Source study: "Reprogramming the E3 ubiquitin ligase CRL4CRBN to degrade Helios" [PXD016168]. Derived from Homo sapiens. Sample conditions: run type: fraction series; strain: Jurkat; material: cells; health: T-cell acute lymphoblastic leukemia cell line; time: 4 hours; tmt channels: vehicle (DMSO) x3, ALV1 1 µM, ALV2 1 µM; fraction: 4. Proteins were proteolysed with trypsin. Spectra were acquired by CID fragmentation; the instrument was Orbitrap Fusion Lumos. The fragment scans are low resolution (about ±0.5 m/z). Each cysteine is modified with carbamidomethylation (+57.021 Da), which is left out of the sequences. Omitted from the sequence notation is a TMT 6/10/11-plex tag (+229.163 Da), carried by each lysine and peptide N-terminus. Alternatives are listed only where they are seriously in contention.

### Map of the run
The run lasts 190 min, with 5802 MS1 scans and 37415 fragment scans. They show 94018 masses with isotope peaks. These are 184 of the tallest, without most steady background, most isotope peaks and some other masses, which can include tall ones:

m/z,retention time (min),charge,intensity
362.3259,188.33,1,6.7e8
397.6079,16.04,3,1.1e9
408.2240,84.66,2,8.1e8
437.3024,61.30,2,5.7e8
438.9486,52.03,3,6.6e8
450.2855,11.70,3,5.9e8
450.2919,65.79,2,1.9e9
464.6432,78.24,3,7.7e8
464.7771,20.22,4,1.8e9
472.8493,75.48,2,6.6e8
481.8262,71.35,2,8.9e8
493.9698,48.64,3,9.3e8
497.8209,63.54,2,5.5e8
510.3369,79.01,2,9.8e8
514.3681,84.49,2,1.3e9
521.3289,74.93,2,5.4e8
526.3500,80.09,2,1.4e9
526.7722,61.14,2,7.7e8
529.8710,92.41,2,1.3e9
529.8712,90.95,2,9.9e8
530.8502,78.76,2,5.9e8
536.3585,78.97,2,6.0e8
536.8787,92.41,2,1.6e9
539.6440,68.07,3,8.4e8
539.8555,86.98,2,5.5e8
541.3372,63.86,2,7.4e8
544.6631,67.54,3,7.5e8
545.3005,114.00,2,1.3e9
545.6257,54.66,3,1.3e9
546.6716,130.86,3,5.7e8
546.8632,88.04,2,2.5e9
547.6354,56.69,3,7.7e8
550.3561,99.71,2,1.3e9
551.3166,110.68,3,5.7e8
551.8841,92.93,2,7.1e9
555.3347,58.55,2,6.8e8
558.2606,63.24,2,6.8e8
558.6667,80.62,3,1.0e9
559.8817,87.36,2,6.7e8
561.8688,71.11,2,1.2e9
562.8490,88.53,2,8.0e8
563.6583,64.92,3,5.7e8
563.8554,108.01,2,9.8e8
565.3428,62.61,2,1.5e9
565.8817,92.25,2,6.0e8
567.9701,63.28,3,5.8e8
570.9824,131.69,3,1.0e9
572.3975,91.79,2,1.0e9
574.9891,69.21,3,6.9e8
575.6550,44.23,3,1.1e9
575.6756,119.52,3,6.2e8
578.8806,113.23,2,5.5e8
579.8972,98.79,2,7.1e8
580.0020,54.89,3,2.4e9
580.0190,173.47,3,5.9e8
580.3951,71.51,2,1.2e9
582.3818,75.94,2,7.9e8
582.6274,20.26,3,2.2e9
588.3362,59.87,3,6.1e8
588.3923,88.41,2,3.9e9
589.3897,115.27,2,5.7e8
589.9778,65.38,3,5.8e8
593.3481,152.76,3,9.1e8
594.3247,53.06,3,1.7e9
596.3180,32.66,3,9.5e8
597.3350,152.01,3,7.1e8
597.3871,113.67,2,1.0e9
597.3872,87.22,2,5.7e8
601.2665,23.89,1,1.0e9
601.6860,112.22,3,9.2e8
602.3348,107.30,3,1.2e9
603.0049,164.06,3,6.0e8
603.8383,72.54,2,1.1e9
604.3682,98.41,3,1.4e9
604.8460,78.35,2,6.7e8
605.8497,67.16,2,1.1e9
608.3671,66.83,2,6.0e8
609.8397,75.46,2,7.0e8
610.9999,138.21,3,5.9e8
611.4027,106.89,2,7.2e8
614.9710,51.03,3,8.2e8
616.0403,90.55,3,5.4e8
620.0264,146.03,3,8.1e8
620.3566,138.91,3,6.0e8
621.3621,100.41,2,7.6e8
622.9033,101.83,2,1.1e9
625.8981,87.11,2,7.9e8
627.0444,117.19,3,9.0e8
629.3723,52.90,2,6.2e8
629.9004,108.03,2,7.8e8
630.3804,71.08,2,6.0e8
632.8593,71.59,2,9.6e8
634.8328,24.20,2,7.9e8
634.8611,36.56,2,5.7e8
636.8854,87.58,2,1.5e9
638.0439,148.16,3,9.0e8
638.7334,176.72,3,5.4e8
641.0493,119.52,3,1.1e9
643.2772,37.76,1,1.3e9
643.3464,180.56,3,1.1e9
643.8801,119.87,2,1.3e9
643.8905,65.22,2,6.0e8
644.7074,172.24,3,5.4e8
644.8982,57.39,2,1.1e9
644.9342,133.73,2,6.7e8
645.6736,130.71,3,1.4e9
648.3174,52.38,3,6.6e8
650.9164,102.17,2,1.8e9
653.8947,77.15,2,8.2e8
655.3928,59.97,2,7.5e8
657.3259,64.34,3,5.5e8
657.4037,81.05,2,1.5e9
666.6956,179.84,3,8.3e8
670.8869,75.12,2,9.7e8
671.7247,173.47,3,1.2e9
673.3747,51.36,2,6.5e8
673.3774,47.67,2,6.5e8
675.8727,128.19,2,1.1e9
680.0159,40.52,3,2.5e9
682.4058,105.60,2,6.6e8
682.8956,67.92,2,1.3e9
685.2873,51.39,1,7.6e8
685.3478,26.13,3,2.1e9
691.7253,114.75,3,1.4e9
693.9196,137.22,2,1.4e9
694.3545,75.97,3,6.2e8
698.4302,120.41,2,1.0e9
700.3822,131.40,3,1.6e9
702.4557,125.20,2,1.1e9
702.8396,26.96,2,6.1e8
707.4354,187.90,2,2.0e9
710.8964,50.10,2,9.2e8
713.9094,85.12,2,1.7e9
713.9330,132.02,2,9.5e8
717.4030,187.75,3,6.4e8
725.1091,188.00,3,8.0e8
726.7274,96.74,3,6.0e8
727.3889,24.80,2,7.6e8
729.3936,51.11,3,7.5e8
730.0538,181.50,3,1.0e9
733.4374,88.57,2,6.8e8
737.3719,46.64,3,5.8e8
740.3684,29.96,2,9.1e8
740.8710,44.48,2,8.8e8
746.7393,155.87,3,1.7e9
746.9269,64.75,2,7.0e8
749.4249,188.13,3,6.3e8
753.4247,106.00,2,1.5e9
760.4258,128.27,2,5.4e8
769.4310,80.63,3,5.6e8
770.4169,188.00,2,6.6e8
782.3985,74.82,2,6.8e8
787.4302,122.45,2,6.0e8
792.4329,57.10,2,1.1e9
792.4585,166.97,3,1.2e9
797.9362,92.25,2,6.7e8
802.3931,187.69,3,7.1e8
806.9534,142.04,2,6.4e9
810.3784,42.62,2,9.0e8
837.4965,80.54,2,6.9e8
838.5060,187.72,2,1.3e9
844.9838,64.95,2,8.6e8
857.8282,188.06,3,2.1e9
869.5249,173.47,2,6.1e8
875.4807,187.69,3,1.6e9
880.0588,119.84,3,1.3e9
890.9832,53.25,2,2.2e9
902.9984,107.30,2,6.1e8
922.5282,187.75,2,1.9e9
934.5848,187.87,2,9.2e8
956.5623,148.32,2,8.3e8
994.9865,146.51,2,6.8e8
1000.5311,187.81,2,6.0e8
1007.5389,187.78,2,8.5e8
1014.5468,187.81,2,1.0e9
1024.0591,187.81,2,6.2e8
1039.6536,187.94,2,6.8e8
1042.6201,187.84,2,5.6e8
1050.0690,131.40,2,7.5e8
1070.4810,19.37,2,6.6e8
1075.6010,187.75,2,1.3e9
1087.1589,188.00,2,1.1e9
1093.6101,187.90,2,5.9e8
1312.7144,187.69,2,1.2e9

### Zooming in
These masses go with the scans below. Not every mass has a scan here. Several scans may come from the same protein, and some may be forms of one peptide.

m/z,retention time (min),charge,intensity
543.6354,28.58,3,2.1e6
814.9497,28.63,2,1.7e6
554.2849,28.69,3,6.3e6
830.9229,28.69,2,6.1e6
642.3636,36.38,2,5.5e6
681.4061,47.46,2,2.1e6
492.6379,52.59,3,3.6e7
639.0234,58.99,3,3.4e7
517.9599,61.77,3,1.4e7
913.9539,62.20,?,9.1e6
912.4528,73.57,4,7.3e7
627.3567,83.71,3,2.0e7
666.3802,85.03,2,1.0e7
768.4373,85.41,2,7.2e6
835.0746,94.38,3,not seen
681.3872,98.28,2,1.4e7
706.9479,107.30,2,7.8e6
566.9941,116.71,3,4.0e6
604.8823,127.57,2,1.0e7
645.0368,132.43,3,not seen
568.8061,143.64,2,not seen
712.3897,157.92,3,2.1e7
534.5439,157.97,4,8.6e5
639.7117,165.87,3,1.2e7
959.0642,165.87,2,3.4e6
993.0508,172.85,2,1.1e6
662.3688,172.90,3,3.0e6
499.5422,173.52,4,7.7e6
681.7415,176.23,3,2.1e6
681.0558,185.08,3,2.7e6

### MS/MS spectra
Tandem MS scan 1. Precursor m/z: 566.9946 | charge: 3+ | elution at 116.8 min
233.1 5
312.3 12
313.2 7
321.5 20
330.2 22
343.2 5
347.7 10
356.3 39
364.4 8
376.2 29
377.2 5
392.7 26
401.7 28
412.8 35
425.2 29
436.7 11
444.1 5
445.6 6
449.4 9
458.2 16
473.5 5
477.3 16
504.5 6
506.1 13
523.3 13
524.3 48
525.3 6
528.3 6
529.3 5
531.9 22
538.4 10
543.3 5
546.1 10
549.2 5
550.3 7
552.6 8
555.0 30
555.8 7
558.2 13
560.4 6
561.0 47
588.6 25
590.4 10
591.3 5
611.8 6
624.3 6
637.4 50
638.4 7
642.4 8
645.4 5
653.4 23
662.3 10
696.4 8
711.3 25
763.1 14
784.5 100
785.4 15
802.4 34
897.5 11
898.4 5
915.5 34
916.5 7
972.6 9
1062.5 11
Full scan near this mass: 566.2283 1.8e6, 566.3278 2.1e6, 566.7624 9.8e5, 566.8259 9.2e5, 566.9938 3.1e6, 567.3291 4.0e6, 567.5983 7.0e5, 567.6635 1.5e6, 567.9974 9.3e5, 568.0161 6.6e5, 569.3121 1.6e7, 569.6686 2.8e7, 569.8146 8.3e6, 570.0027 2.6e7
Annotation: {"784.5": "y6", "637.4": "y5", "524.3": "y4", "561.0": "parent-H2O³⁺", "802.4": "b5", "915.5": "b6", "425.2": "y3", "392.7": "y6²⁺", "588.6": "b8²⁺", "531.9": "b7²⁺", "458.2": "b6²⁺", "763.1": "b11²⁺", "312.3": "y2", "897.5": "y7", "1062.5": "b7", "449.4": "y7²⁺ or b6-H2O²⁺", "642.4": "b4", "638.4": "y5 M+1", "916.5": "b6 M+1", "525.3": "y4 M+1", "624.3": "b4-H2O", "528.3": "b3", "343.2": "b1"}
Peptide: IANNCIFIVIHR
Conf.: 0.99
Runners-up: none
Protein: Phosphatidylinositol 4,5-bisphosphate 3-kinase catalytic subunit gamma isoform (PIK3CG, P48736)

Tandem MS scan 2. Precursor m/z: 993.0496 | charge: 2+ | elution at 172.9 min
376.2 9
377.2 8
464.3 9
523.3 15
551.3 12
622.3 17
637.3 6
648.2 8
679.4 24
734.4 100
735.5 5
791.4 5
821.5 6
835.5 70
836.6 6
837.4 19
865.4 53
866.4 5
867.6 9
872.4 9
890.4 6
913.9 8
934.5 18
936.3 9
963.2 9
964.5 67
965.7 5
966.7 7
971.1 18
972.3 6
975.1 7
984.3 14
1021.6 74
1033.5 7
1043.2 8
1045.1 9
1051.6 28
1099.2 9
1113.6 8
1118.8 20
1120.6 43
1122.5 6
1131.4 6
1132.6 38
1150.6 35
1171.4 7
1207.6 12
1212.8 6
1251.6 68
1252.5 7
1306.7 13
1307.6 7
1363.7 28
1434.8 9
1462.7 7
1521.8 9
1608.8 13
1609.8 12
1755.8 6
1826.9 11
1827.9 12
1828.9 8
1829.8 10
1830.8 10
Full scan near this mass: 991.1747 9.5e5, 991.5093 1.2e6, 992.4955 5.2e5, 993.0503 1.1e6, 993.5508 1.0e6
Annotation: {"734.4": "y4", "1021.6": "y7", "835.5": "y5", "1251.6": "b10", "964.5": "b7", "865.4": "b6", "1120.6": "y8", "1132.6": "b9-H2O", "1150.6": "b9", "1363.7": "y10", "1051.6": "b8", "679.4": "b5", "837.4": "a6", "934.5": "y6", "622.3": "b4", "523.3": "y2 or a3", "984.3": "parent-H2O²⁺", "1306.7": "y9", "1608.8": "y13", "551.3": "b3", "1609.8": "b13", "1434.8": "y11", "376.2": "y1", "1521.8": "y12", "464.3": "b2", "377.2": "b1", "1033.5": "b8-H2O", "1307.6": "y9 M+1", "1252.5": "b10 M+1", "1462.7": "b12", "1122.5": "a9", "836.6": "y5 M+1", "637.3": "y3", "965.7": "b7 M+1", "866.4": "b6 M+1", "735.5": "y4 M+1"}
Peptide: FSSAGWVSVTPNFK
Conf.: 0.99
Runners-up: none
Protein: Nitric oxide-associated protein 1 (NOA1, Q8NC60)

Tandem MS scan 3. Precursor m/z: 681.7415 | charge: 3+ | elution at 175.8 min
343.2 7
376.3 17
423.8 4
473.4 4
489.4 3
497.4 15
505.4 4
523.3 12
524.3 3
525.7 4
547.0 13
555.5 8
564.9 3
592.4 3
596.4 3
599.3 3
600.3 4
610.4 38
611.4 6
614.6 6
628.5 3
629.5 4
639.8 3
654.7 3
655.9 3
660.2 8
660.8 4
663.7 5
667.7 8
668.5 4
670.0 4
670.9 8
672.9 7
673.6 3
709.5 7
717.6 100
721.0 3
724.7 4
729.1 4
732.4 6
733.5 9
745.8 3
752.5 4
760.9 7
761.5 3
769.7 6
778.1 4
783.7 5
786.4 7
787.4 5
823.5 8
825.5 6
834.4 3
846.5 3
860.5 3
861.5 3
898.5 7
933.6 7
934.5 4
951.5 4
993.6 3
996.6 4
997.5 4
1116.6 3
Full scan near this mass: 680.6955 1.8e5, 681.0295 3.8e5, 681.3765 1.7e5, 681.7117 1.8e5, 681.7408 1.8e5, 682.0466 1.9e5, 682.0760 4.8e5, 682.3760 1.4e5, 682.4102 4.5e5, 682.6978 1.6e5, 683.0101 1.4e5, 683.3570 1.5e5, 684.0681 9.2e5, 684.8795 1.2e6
Annotation: {"717.6": "b11²⁺", "610.4": "y3", "376.3": "y1", "497.4": "b7²⁺", "547.0": "b8²⁺", "523.3": "y2", "733.5": "b5", "823.5": "y5", "709.5": "y4", "343.2": "b1", "611.4": "y3 M+1", "951.5": "y6", "505.4": "y2-H2O", "524.3": "y2 M+1", "592.4": "y3-H2O", "846.5": "b6", "993.6": "b7", "599.3": "y8²⁺"}
Peptide: IPPPVIM[+15.9949]VQNVSFK
Conf.: 0.99
Runners-up: none
Protein: ATP-binding cassette sub-family F member 2 (ABCF2, Q9UG63)

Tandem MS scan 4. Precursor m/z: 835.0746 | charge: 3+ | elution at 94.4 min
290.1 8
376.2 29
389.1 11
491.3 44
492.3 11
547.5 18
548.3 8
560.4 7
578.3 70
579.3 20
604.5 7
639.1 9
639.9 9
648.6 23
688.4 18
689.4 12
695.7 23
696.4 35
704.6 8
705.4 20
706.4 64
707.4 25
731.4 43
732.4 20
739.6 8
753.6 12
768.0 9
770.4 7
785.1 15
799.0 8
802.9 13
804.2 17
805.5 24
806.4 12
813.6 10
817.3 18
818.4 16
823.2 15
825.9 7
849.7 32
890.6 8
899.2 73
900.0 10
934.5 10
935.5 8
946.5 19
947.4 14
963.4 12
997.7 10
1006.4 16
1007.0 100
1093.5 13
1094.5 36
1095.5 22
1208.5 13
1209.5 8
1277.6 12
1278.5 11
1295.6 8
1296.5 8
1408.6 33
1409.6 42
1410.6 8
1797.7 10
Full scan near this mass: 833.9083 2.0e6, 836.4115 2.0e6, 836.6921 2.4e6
Annotation: {"899.2": "b14²⁺", "578.3": "y3", "706.4": "y4", "491.3": "y2", "731.4": "b5", "1409.6": "y10", "1094.5": "y7", "1408.6": "b11", "849.7": "b13²⁺", "376.2": "y1", "707.4": "y4 M+1", "805.5": "y5", "648.6": "b10²⁺", "1095.5": "y7 M+1", "579.3": "y3 M+1", "732.4": "b5 M+1", "946.5": "b7", "688.4": "y4-H2O", "1006.4": "b16²⁺", "785.1": "b12²⁺", "947.4": "b7 M+1", "1208.5": "b9", "1093.5": "b8", "1277.6": "b10-H2O or y9-NH3", "963.4": "b15²⁺", "806.4": "y5 M+1", "492.3": "y2 M+1", "997.7": "b16-H2O²⁺", "934.5": "y6", "1410.6": "y10 M+1", "1209.5": "b9 M+1", "1296.5": "b10 M+1", "1295.6": "b10", "560.4": "y3-H2O"}
Peptide: EGDTVSQFDSICEVQSDK at M+1
Conf.: 0.99
Runners-up: none
Protein: Lipoamide acyltransferase component of branched-chain alpha-keto acid dehydrogenase complex, mitochondrial (DBT, P11182)

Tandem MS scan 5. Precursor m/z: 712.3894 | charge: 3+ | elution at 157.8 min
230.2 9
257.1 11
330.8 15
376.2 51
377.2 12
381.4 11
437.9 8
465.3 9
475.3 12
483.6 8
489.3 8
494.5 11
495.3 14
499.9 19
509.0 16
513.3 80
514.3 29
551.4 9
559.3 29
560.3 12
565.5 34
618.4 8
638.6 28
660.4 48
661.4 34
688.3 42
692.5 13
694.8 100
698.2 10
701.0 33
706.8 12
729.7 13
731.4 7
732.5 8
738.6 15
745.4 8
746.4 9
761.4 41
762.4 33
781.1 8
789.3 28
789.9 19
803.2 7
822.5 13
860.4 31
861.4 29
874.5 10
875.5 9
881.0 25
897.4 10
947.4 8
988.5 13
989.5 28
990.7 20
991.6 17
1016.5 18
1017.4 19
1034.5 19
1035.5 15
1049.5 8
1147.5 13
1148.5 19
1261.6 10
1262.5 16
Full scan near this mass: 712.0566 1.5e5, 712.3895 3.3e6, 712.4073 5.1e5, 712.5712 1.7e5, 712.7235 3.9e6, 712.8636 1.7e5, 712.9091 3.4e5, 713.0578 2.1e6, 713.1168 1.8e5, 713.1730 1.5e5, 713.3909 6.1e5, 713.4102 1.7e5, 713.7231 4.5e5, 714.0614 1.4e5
Annotation: {"513.3": "y2", "376.2": "y1", "660.4": "y3", "688.3": "b10²⁺", "761.4": "y4", "565.5": "b8-H2O²⁺", "860.4": "b5", "514.3": "y2 M+1", "559.3": "b3", "638.6": "y9²⁺", "789.3": "y11²⁺", "1034.5": "b7", "1016.5": "b7-H2O", "738.6": "b11²⁺", "330.8": "y3²⁺", "1035.5": "b7 M+1", "495.3": "y2-H2O or y6²⁺", "988.5": "y6", "1147.5": "b8", "560.3": "b3 M+1", "377.2": "y1 M+1", "381.4": "y4²⁺", "897.4": "y13²⁺", "874.5": "y5", "1261.6": "b9", "551.4": "y7²⁺", "947.4": "b6", "437.9": "y5²⁺", "745.4": "b4"}
Peptide: ITDWDSSINLTFHK
Conf.: 0.99
Runners-up: none
Protein: Sec1 family domain-containing protein 2 (SCFD2, Q8WU76)

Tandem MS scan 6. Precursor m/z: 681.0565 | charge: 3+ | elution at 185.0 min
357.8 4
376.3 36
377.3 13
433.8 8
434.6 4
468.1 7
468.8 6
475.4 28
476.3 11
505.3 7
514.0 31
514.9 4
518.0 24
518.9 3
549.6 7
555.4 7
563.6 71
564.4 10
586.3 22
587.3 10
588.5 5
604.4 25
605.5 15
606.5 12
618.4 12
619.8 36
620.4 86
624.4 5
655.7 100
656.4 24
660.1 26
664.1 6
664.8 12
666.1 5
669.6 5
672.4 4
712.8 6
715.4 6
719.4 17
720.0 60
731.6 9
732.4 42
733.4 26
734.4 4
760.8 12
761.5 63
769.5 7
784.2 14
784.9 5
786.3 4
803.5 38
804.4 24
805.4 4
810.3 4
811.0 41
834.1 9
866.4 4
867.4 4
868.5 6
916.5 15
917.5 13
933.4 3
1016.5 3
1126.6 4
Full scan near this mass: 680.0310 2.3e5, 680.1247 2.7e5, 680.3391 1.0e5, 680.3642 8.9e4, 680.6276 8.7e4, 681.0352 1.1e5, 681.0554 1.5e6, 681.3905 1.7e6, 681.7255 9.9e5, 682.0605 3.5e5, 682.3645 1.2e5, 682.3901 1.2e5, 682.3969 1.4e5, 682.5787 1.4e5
Annotation: {"655.7": "b10²⁺", "563.6": "b8²⁺", "732.4": "y4", "803.5": "y5", "619.8": "b9²⁺", "376.3": "y1", "514.0": "b7²⁺", "475.4": "y2", "733.4": "y4 M+1", "604.4": "y3", "804.4": "y5 M+1", "586.3": "y3-H2O", "719.4": "b11²⁺", "916.5": "y6", "784.2": "b12²⁺", "476.3": "y2 M+1", "433.8": "b6²⁺", "715.4": "y4-NH3", "866.4": "b6"}
Peptide: SLHDALCVLAQT[+27.9949]VK
Conf.: 0.90
Runners-up: none
Protein: T-complex protein 1 subunit beta (CCT2, P78371)

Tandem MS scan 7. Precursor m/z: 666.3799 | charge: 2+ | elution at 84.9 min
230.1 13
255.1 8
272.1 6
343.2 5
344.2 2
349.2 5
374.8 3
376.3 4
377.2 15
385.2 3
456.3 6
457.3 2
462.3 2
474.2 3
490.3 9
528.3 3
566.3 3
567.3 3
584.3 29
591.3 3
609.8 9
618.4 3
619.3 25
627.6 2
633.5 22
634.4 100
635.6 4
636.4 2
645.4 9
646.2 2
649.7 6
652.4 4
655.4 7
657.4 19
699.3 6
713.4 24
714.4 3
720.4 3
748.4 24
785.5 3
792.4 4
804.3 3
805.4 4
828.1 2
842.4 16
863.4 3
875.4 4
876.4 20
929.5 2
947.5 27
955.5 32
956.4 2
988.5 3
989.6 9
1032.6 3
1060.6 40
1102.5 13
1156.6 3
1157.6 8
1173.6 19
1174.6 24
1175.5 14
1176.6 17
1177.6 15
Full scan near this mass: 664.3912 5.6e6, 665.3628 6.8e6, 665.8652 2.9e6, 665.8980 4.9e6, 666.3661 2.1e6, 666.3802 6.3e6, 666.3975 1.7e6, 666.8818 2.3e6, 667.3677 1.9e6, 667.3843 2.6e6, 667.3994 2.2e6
Annotation: {"1060.6": "b7", "955.5": "y8", "584.3": "y5", "947.5": "b6", "619.3": "b3", "713.4": "y6", "748.4": "b4", "876.4": "b5", "657.4": "parent-H2O²⁺", "842.4": "y7", "377.2": "b1", "490.3": "b2", "1157.6": "b8", "255.1": "y2-NH3", "456.3": "y4", "272.1": "y2", "349.2": "a1", "591.3": "a3", "720.4": "a4", "385.2": "y3", "714.4": "y6 M+1", "929.5": "b6-H2O", "462.3": "a2", "956.4": "y8 M+1", "457.3": "y4 M+1"}
Peptide: FLEEQALPR
Conf.: 0.99
Runners-up: none
Protein: Queuosine-tRNA galactosyltransferase (B3GNTL1, Q67FW5)

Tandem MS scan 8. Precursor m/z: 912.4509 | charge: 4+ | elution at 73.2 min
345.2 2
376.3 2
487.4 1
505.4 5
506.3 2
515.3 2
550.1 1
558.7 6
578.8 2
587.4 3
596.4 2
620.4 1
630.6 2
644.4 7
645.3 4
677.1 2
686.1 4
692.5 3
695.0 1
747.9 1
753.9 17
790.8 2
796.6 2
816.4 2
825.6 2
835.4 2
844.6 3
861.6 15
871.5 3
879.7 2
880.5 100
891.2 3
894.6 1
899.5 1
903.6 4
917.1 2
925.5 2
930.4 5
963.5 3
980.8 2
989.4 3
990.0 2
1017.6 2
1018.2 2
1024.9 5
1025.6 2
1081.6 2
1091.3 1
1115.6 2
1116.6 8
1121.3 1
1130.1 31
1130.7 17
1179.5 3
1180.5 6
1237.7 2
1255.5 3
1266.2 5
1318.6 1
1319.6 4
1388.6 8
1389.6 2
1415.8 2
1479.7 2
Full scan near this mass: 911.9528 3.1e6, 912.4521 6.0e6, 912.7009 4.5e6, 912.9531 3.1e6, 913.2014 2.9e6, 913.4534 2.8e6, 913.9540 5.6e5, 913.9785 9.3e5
Annotation: {"1130.1": "y19²⁺", "753.9": "y19³⁺", "861.6": "y14²⁺", "1388.6": "b10", "1116.6": "b7", "1180.5": "b20-H2O²⁺", "1266.2": "y22²⁺", "1024.9": "y17²⁺", "989.4": "y16²⁺", "963.5": "b15²⁺", "692.5": "y11²⁺", "844.6": "y22³⁺", "1017.6": "y7", "816.4": "b5", "1081.6": "y18²⁺", "1389.6": "b10 M+1"}
Peptide: QTNN[+0.9840]QNWGSQPIAQQPLQGGDHSGNYGYK
Conf.: 0.30
Runners-up: QTN[+0.9840]NQNWGSQPIAQQPLQGGDHSGNYGYK [0.30]; Q[+0.9840]TNNQNWGSQPIAQQPLQGGDHSGNYGYK [0.20]; QTNNQ[+0.9840]NWGSQPIAQQPLQGGDHSGNYGYK [0.10]
Protein: Heterogeneous nuclear ribonucleoprotein Q (SYNCRIP, O60506)

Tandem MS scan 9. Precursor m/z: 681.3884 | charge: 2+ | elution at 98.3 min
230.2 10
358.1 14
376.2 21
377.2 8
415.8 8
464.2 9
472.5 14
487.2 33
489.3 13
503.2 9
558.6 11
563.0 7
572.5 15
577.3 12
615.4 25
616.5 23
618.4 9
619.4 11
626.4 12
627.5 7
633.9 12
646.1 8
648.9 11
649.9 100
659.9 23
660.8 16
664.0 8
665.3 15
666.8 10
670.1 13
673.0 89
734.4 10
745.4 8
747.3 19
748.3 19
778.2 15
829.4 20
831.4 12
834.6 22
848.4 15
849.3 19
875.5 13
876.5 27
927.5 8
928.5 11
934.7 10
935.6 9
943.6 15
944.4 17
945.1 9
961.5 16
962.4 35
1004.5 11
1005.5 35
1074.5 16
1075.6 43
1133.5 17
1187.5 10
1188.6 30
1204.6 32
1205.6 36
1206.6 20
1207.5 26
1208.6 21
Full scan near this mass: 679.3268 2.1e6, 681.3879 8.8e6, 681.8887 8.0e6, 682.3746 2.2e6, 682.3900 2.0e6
Annotation: {"487.2": "b2", "615.4": "y5", "747.3": "b4", "944.4": "b6-NH3", "1074.5": "b7", "961.5": "b6", "848.4": "b5", "358.1": "b1", "875.5": "y7", "831.4": "b5-NH3", "1004.5": "y8", "1187.5": "b8", "618.4": "b3"}
Peptide: QEMETILLR
Conf.: 0.99
Runners-up: none
Protein: Progesterone-induced-blocking factor 1 (PIBF1, Q8WXW3)

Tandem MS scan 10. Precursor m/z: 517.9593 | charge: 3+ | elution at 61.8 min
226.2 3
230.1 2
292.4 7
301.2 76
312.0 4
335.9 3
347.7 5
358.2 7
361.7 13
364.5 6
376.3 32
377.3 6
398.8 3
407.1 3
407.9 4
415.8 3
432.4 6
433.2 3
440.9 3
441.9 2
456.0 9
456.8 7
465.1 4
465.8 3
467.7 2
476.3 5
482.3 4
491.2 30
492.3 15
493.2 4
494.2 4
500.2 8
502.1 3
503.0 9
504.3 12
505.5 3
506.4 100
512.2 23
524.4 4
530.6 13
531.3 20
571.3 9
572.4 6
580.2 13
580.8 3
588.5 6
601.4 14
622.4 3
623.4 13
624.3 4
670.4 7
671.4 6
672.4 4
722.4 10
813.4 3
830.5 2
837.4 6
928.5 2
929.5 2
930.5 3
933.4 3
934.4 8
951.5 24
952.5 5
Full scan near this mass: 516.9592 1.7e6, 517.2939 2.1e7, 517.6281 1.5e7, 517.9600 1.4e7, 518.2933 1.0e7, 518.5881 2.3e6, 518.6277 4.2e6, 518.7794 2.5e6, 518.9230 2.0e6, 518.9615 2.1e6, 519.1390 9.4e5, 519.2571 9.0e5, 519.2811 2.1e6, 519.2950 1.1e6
Annotation: {"301.2": "y3²⁺", "376.3": "y1", "951.5": "b6", "512.2": "parent-H2O³⁺", "601.4": "y3", "623.4": "b3", "361.7": "b4²⁺", "504.3": "y2", "722.4": "b4", "837.4": "b5", "952.5": "b6 M+1", "624.3": "b3 M+1", "505.5": "y2 M+1", "415.8": "y5²⁺", "929.5": "y6", "830.5": "y5"}
Peptide: FM[+15.9949]VVDNPQK
Conf.: 0.99
Runners-up: none
Protein: Ras association domain-containing protein 5 (RASSF5, Q8WWW0)

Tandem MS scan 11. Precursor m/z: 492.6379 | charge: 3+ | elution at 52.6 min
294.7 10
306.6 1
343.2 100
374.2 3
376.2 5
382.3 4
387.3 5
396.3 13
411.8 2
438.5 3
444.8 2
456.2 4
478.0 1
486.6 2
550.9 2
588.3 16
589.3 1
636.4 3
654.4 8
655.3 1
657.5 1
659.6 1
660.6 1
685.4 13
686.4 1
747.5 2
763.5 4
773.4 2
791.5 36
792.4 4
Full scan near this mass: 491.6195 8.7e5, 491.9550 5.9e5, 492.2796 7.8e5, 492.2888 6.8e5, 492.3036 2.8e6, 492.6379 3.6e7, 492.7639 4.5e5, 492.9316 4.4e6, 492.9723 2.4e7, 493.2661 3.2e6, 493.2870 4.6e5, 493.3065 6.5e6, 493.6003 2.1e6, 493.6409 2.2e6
Annotation: {"343.2": "b1 or y4²⁺", "791.5": "b5", "588.3": "y3", "396.3": "b5²⁺", "685.4": "y4", "294.7": "y3²⁺", "654.4": "b4", "376.2": "y1", "387.3": "b5-H2O²⁺", "792.4": "b5 M+1", "456.2": "b2", "636.4": "b4-H2O", "486.6": "parent-H2O³⁺", "411.8": "y5²⁺", "444.8": "b6²⁺", "773.4": "b5-H2O", "589.3": "y3 M+1", "686.4": "y4 M+1", "655.3": "b4 M+1"}
Peptide: LIPTHPPDK
Conf.: 0.99
Runners-up: none
Protein: T-cell acute lymphocytic leukemia protein 1 (TAL1, P17542) (or a close relative)

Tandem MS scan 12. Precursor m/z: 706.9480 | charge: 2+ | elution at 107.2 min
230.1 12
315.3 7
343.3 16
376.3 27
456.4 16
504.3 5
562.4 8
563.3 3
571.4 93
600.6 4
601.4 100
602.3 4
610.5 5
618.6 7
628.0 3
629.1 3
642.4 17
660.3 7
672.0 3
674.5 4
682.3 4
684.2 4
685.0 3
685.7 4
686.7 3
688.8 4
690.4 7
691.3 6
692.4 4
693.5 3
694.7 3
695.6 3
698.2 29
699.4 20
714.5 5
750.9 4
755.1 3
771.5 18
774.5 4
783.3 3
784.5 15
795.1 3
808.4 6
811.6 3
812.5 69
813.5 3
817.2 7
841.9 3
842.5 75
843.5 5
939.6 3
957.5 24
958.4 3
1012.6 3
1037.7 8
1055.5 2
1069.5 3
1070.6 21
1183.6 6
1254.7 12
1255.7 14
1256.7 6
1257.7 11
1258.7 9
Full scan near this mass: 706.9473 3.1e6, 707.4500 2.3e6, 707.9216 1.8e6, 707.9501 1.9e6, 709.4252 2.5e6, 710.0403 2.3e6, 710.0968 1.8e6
Annotation: {"601.4": "y3", "571.4": "b3", "842.5": "y6", "812.5": "b6", "698.2": "parent-H2O²⁺", "376.3": "y1", "957.5": "y7", "1070.6": "y8", "771.5": "y5", "642.4": "b4", "343.3": "b1", "456.4": "b2", "784.5": "a6", "1037.7": "b8", "315.3": "a1", "504.3": "y2", "843.5": "y6 M+1", "714.5": "y4", "602.3": "y3 M+1", "813.5": "b6 M+1", "939.6": "y7-H2O", "958.4": "y7 M+1"}
Peptide: LLDAGLPQK
Conf.: 0.99
Runners-up: none
Protein: Heterogeneous nuclear ribonucleoprotein Q (SYNCRIP, O60506)

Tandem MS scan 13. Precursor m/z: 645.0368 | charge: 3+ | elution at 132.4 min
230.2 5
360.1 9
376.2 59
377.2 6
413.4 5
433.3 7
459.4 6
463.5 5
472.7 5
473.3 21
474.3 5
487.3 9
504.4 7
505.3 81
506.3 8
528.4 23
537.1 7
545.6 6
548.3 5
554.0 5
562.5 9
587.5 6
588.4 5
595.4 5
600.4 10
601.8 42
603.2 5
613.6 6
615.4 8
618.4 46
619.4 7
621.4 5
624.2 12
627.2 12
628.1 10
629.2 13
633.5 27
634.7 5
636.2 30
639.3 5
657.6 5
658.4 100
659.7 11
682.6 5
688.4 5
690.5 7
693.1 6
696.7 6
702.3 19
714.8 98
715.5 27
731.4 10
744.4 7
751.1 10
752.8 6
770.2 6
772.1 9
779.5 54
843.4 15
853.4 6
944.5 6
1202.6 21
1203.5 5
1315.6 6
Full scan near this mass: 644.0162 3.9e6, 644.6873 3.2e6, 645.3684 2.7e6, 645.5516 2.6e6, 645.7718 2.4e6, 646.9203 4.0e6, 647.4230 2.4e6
Annotation: {"658.4": "b10²⁺", "714.8": "b11²⁺", "505.3": "y2", "376.2": "y1", "779.5": "b12²⁺", "618.4": "y3", "601.8": "b9²⁺", "528.4": "b3 or b8-H2O²⁺", "1202.6": "b9", "843.4": "b6", "731.4": "y4", "600.4": "y3-H2O", "487.3": "y2-H2O", "506.3": "y2 M+1", "619.4": "y3 M+1", "744.4": "b5", "377.2": "y1 M+1", "1315.6": "b10", "944.5": "b7", "472.7": "b7²⁺", "595.4": "y8²⁺", "1203.5": "b9 M+1"}
Peptide: NLAN[+0.9840]TVTEEILEK
Conf.: 0.85
Runners-up: N[+0.9840]LANTVTEEILEK [0.15]
Protein: Heterogeneous nuclear ribonucleoprotein Q (SYNCRIP, O60506)

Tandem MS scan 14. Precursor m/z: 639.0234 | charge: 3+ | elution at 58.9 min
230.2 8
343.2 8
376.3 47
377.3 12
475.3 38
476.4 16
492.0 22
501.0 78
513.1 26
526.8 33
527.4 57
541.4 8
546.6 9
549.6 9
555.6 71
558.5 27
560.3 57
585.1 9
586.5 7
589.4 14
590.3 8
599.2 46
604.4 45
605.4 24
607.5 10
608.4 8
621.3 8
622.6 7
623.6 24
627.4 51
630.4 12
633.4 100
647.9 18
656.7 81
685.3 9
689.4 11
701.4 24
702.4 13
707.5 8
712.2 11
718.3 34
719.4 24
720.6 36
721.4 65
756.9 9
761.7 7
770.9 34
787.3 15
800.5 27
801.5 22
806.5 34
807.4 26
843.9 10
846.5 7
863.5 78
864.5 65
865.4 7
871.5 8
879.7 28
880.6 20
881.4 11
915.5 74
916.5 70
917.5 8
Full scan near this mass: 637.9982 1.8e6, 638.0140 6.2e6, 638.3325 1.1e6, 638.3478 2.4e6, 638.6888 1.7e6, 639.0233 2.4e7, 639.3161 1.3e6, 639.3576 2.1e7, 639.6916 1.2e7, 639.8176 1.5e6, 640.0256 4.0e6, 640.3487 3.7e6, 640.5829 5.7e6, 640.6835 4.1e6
Annotation: {"633.4": "parent-H2O³⁺", "656.7": "b11²⁺", "501.0": "y7²⁺", "863.5": "y6", "915.5": "b7", "555.6": "b9²⁺", "376.3": "y1", "599.2": "b10²⁺", "604.4": "y3", "475.3": "y2", "806.5": "y5", "770.9": "b13²⁺", "526.8": "b8²⁺", "800.5": "b6", "558.5": "y8²⁺", "719.4": "y4", "701.4": "b5", "605.4": "y3 M+1", "476.4": "y2 M+1", "377.3": "y1 M+1", "630.4": "b4", "343.2": "b1", "846.5": "y6-NH3", "586.5": "y3-H2O"}
Peptide: LLSSAVDHGSDEVK
Conf.: 0.99
Runners-up: none
Protein: T-complex protein 1 subunit beta (CCT2, P78371)

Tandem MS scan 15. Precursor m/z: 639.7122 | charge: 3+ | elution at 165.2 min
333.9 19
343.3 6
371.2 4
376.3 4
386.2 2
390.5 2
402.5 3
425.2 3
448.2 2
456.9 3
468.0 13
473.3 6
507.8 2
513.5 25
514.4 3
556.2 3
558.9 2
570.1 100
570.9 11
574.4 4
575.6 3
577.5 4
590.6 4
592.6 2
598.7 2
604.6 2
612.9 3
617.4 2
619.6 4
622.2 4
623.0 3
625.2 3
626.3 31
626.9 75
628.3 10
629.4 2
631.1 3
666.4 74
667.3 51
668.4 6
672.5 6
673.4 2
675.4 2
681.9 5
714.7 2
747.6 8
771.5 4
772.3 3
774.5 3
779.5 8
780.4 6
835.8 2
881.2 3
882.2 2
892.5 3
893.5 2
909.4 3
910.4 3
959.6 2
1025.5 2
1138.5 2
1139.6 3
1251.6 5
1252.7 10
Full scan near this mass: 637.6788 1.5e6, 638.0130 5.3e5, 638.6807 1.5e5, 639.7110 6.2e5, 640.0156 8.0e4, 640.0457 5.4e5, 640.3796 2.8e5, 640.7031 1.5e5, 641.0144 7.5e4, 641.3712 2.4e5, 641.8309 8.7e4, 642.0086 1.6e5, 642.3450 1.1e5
Annotation: {"570.1": "b8²⁺", "626.9": "y11²⁺", "666.4": "y6", "626.3": "b9²⁺", "513.5": "b7²⁺", "333.9": "y6²⁺", "1252.7": "y11", "779.5": "y7", "343.3": "b1", "1251.6": "b9", "371.2": "y3", "892.5": "y8", "1138.5": "b8", "1025.5": "b7"}
Peptide: LPPQSCLLLPPTPVR
Conf.: 0.90
Runners-up: none
Protein: Small subunit processome component 20 homolog (UTP20, O75691)

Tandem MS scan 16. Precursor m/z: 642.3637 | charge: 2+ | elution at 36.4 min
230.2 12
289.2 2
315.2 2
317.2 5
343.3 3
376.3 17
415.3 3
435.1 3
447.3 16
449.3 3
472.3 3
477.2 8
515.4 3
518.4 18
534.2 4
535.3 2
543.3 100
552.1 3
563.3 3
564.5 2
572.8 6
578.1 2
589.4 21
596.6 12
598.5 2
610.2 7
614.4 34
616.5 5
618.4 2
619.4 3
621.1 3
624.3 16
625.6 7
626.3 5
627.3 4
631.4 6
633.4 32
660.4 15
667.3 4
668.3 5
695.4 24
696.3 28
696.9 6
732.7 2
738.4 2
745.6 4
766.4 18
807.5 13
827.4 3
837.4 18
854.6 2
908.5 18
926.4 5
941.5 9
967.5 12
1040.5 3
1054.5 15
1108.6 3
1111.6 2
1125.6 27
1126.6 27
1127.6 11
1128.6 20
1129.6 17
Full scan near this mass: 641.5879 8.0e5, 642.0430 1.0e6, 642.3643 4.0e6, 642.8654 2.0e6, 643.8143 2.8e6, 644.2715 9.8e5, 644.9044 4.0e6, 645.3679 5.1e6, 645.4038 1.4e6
Annotation: {"633.4": "parent-H2O²⁺", "695.4": "b4", "589.4": "y4", "908.5": "b7", "766.4": "b5", "837.4": "b6", "518.4": "y3", "376.3": "y1", "447.3": "y2", "624.3": "b3", "660.4": "y5", "807.5": "y6", "967.5": "y7", "477.2": "b2", "317.2": "b1", "667.3": "a4", "449.3": "a2", "738.4": "a5", "289.2": "a1"}
Peptide: SCFAAAAK
Conf.: 0.99
Runners-up: none
Protein: NADH dehydrogenase [ubiquinone] 1 alpha subcomplex assembly factor 8 (NDUFAF8, A1L188)

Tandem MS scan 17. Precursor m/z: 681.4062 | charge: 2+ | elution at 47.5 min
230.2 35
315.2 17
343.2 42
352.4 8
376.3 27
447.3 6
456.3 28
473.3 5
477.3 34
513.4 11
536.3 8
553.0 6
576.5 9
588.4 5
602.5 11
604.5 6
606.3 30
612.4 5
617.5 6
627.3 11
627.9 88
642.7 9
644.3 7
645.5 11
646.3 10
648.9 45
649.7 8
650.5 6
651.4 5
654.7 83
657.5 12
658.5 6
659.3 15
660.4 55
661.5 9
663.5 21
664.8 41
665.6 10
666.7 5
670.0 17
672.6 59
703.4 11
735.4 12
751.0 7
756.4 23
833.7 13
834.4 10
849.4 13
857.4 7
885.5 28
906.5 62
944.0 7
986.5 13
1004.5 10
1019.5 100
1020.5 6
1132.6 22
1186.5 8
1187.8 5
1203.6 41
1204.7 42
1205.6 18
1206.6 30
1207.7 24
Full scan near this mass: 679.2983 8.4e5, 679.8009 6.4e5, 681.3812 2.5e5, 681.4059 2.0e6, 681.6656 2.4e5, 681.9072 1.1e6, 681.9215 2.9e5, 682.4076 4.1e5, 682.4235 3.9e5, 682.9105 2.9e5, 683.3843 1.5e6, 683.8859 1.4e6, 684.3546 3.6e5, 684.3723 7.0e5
Annotation: {"1019.5": "y7", "906.5": "y6", "672.6": "parent-H2O²⁺", "343.2": "b1", "477.3": "y2", "606.3": "y3", "456.3": "b2", "885.5": "b6", "376.3": "y1", "756.4": "b5", "315.2": "a1", "986.5": "b7", "849.4": "y5", "735.4": "y4", "513.4": "b3", "627.3": "b4", "857.4": "a6", "1020.5": "y7 M+1", "588.4": "y3-H2O"}
Peptide: ILGNEETK
Conf.: 0.99
Runners-up: none
Protein: DnaJ homolog subfamily C member 24 (DNAJC24, Q6P3W2)

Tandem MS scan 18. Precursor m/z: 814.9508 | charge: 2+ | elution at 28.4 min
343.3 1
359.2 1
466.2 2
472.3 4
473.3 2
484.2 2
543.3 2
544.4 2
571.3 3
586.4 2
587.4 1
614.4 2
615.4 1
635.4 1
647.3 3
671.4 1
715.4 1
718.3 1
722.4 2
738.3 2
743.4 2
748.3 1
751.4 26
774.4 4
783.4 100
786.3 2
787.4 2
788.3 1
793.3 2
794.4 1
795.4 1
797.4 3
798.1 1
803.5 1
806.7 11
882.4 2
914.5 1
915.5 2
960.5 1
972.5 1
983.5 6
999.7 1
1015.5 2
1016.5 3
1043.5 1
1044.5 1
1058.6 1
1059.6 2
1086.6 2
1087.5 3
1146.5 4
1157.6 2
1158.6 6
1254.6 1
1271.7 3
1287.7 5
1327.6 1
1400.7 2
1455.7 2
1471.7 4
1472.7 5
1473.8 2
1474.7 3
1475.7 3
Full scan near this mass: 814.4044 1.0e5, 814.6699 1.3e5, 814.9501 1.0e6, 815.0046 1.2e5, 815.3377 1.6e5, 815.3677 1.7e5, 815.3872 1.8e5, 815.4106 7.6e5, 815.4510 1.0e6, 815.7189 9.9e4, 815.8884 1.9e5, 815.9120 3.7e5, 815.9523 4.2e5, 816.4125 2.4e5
Annotation: {"472.3": "b2", "1086.6": "y9", "586.4": "a4", "614.4": "b4", "543.3": "b3", "473.3": "b2 M+1"}
Peptide: LEAATQQNQQLR
Conf.: 0.90
Runners-up: none
Protein: Golgin subfamily A member 2 (GOLGA2, Q08379)

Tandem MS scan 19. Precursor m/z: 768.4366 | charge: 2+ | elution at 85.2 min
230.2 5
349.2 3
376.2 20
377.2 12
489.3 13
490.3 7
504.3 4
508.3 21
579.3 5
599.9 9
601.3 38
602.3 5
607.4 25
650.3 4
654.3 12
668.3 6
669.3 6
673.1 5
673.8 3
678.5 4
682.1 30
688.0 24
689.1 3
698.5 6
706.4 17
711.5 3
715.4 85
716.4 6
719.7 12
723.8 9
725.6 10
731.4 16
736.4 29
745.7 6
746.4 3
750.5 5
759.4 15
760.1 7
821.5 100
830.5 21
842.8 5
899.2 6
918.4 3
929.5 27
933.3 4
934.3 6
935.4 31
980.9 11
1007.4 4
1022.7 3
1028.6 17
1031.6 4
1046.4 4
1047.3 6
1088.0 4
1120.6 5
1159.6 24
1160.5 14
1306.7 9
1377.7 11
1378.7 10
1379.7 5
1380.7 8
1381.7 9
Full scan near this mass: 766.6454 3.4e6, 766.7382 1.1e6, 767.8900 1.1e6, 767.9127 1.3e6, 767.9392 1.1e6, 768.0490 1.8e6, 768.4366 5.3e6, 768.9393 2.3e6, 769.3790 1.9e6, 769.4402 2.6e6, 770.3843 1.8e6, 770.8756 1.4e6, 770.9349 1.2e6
Against scan 10, this peptide measures about 16.00 Da lighter. The peaks in common include scan 10's y1, y2, y3, y5 and y6. Moved by the same mass: that scan's b3 to 607.4, b4 to 706.4, b5 to 821.5, b6 to 935.4.
Annotation: {"821.5": "b5", "715.4": "y4", "601.3": "y3", "935.4": "b6", "929.5": "y6", "607.4": "b3", "1159.6": "y8", "830.5": "y5", "508.3": "b2", "376.2": "y1", "1028.6": "y7", "706.4": "b4", "759.4": "parent-H2O²⁺", "377.2": "b1", "716.4": "y4 M+1", "602.3": "y3 M+1", "579.3": "a3", "678.5": "a4", "504.3": "y2", "918.4": "b6-NH3", "349.2": "a1"}
Peptide: FMVVDNPQK
Conf.: 0.99
Runners-up: none
Protein: Ras association domain-containing protein 5 (RASSF5, Q8WWW0)

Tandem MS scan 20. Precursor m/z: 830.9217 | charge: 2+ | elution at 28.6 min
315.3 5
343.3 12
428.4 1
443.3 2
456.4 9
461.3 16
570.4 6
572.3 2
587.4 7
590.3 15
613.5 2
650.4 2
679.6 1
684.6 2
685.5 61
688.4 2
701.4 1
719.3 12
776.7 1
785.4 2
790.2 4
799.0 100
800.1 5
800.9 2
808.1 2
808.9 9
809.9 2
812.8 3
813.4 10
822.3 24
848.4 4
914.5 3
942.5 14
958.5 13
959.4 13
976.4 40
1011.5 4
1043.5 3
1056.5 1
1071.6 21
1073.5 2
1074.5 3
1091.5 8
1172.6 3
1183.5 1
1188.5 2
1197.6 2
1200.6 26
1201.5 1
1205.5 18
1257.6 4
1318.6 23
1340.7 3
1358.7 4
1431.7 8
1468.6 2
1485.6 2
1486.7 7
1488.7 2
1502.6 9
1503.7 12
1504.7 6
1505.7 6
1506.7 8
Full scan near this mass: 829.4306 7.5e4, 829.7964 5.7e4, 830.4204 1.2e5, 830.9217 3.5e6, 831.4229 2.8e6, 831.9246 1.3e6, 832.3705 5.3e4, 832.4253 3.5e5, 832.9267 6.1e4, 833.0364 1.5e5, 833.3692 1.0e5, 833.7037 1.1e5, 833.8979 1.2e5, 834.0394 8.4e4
Annotation: {"685.5": "b4", "976.4": "y8", "1200.6": "b8", "1318.6": "y11", "1071.6": "b7", "1205.5": "y10", "461.3": "y4", "590.3": "y5", "942.5": "b6", "959.4": "y8-NH3", "958.5": "y8-H2O", "719.3": "y6", "343.3": "b1", "813.4": "b5", "456.4": "b2", "1091.5": "y9", "1486.7": "b11", "570.4": "b3", "315.3": "a1", "848.4": "y7", "1257.6": "b9", "1358.7": "b10", "1074.5": "y9-NH3", "1043.5": "a7", "1172.6": "a8", "1340.7": "b10-H2O", "914.5": "a6", "1188.5": "y10-NH3", "1073.5": "y9-H2O", "428.4": "a2", "1201.5": "b8 M+1"}
Peptide: LLNDQEEEGTQR
Conf.: 0.99
Runners-up: none
Protein: T-cell acute lymphocytic leukemia protein 1 (TAL1, P17542)

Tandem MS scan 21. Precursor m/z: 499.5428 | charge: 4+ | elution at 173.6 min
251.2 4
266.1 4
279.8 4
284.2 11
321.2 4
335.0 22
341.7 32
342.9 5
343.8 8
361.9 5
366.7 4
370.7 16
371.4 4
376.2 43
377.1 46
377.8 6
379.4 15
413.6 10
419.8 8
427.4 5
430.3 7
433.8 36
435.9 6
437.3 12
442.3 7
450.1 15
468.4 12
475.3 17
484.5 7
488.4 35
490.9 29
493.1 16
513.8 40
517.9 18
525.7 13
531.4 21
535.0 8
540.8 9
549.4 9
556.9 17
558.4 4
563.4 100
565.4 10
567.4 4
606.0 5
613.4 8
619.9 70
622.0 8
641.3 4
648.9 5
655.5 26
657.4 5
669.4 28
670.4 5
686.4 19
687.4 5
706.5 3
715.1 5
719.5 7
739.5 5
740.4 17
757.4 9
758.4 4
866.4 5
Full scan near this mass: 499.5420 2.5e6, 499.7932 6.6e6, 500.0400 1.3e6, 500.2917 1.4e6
Relative to scan 6, the neutral mass is about 46.01 Da lighter. The peaks in common include scan 6's b6²⁺, b7²⁺, b8²⁺, b9²⁺, b10²⁺, b11²⁺, y1 and y2. Moved by the same mass: scan 6's y3 to 558.4, y4 to 686.4, y5 to 757.4.
Annotation: {"563.4": "b8²⁺", "619.9": "b9²⁺", "377.1": "b5²⁺", "376.2": "y1", "513.8": "b7²⁺", "433.8": "b6²⁺", "341.7": "b4²⁺", "669.4": "y4-NH3", "655.5": "b10²⁺", "686.4": "y4", "740.4": "y5-NH3", "475.3": "y2", "379.4": "y5²⁺", "284.2": "b3²⁺", "565.4": "y8²⁺", "757.4": "y5", "549.4": "b3-H2O", "622.0": "y9²⁺", "719.5": "b11²⁺", "430.3": "b2", "687.4": "y4 M+1", "715.1": "y11²⁺", "670.4": "y4-NH3 M+1", "739.5": "y5-H2O", "866.4": "b6", "657.4": "y10²⁺", "758.4": "y5 M+1", "567.4": "b3", "558.4": "y3"}
Peptide: SLHDALCVLAQT[-18.0106]VK
Conf.: 0.90
Runners-up: none
Protein: T-complex protein 1 subunit beta (CCT2, P78371)

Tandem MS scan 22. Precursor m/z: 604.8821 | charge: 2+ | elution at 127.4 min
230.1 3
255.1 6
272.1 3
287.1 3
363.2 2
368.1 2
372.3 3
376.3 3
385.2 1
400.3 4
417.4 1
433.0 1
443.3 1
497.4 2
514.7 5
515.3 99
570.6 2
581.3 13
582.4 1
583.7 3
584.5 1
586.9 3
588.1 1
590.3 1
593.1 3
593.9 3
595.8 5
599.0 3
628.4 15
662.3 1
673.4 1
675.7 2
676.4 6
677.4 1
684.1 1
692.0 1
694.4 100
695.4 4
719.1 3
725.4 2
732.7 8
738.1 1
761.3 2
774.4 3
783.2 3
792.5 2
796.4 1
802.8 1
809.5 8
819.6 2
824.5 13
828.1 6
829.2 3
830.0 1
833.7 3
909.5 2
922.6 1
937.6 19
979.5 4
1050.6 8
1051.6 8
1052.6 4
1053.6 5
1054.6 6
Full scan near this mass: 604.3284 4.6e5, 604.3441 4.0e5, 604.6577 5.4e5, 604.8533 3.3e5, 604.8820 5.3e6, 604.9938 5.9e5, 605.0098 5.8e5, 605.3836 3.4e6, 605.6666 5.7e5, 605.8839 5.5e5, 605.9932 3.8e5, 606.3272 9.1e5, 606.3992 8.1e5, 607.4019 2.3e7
Annotation: {"694.4": "y6", "515.3": "b3", "937.6": "b7", "628.4": "b4", "581.3": "y5", "824.5": "b6", "809.5": "y7", "255.1": "y2-NH3", "676.4": "y6-H2O", "595.8": "parent-H2O²⁺", "695.4": "y6 M+1", "400.3": "b2", "287.1": "b1", "272.1": "y2", "372.3": "a2", "792.5": "y7-NH3", "368.1": "y3-NH3", "582.4": "y5 M+1"}
Peptide: GIDIPVLPR
Conf.: 0.99
Runners-up: none
Protein: Phosphatidylinositol 4,5-bisphosphate 3-kinase catalytic subunit gamma isoform (PIK3CG, P48736)

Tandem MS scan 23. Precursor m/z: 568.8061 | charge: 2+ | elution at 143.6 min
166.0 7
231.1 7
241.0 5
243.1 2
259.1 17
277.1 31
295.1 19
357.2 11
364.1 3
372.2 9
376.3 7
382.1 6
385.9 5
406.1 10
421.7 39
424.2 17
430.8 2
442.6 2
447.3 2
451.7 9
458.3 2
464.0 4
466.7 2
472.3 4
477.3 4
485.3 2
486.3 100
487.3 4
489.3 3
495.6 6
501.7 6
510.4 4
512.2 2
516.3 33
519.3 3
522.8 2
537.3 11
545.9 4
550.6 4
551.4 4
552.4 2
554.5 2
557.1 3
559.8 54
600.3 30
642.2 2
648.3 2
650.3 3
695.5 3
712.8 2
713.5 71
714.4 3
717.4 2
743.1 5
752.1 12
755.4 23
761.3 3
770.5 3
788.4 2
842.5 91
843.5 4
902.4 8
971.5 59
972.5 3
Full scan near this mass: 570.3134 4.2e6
Annotation: {"842.5": "b5", "713.5": "b4", "971.5": "b6", "559.8": "parent-H2O²⁺", "277.1": "y2-H2O", "600.3": "b3", "295.1": "y2", "424.2": "y3", "537.3": "y4", "406.1": "y3-H2O", "166.0": "y1", "843.5": "b5 M+1", "761.3": "y6-NH3", "650.3": "y5", "714.4": "b4 M+1", "972.5": "b6 M+1", "519.3": "y4-H2O", "695.5": "b4-H2O"}
Peptide: EQILEEF
Conf.: 0.95
Runners-up: none
Protein: Heterogeneous nuclear ribonucleoprotein Q (SYNCRIP, O60506) (or a close relative)

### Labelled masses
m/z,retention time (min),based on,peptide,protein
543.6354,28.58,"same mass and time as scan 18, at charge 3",LEAATQQNQQLR,GOLGA2
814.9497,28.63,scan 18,LEAATQQNQQLR,GOLGA2
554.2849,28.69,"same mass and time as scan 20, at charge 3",LLNDQEEEGTQR,TAL1
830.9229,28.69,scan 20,LLNDQEEEGTQR,TAL1
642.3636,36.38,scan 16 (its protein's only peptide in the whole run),SCFAAAAK,NDUFAF8 (rests on one peptide)
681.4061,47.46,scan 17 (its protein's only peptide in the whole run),ILGNEETK,DNAJC24 (rests on one peptide)
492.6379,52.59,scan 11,LIPTHPPDK,TAL1 (or a close relative)
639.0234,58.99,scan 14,LLSSAVDHGSDEVK,CCT2
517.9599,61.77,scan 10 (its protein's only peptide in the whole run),FM[+15.9949]VVDNPQK,RASSF5 (rests on one peptide)
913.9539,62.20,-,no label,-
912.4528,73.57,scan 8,QTNN[+0.9840]QNWGSQPIAQQPLQGGDHSGNYGYK (site uncertain),SYNCRIP
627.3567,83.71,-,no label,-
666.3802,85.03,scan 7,FLEEQALPR,B3GNTL1
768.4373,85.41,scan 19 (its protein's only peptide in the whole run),FMVVDNPQK,RASSF5 (rests on one peptide)
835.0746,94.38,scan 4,EGDTVSQFDSICEVQSDK at M+1,DBT
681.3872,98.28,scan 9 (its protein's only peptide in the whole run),QEMETILLR,PIBF1 (rests on one peptide)
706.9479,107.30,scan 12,LLDAGLPQK,SYNCRIP
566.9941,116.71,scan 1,IANNCIFIVIHR,PIK3CG
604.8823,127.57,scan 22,GIDIPVLPR,PIK3CG
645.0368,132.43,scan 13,NLAN[+0.9840]TVTEEILEK (site uncertain),SYNCRIP
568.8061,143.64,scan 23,EQILEEF,SYNCRIP (or a close relative)
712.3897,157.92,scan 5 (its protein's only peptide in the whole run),ITDWDSSINLTFHK,SCFD2 (rests on one peptide)
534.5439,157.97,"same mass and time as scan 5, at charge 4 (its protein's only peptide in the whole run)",ITDWDSSINLTFHK,SCFD2 (rests on one peptide)
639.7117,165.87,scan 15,LPPQSCLLLPPTPVR,UTP20
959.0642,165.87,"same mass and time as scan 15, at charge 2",LPPQSCLLLPPTPVR,UTP20
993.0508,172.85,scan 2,FSSAGWVSVTPNFK,NOA1
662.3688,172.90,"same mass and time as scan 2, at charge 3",FSSAGWVSVTPNFK,NOA1
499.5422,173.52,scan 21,SLHDALCVLAQT[-18.0106]VK,CCT2
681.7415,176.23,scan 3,IPPPVIM[+15.9949]VQNVSFK,ABCF2
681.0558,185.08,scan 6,SLHDALCVLAQT[+27.9949]VK,CCT2

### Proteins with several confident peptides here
- Scans 1 and 22: 2 peptides of Phosphatidylinositol 4,5-bisphosphate 3-kinase catalytic subunit gamma isoform (PIK3CG, P48736). These scans cover residues 215-226 and 367-375 of its 1102 residues.
- Scans 6, 14 and 21: 2 peptides of T-complex protein 1 subunit beta (CCT2, P78371). These scans cover residues 141-154 and 389-402 of its 535 residues.
- Scans 8, 12, 13 and 23: 4 peptides of Heterogeneous nuclear ribonucleoprotein Q (SYNCRIP, O60506). These scans cover residues 30-38, 257-263, 344-356 and 579-607 of its 623 residues. 1 of the peptides could also come from a close relative.
- Scans 11 and 20: 2 peptides of T-cell acute lymphocytic leukemia protein 1 (TAL1, P17542). These scans cover residues 213-221 and 242-253 of its 331 residues. 1 of the peptides could also come from a close relative.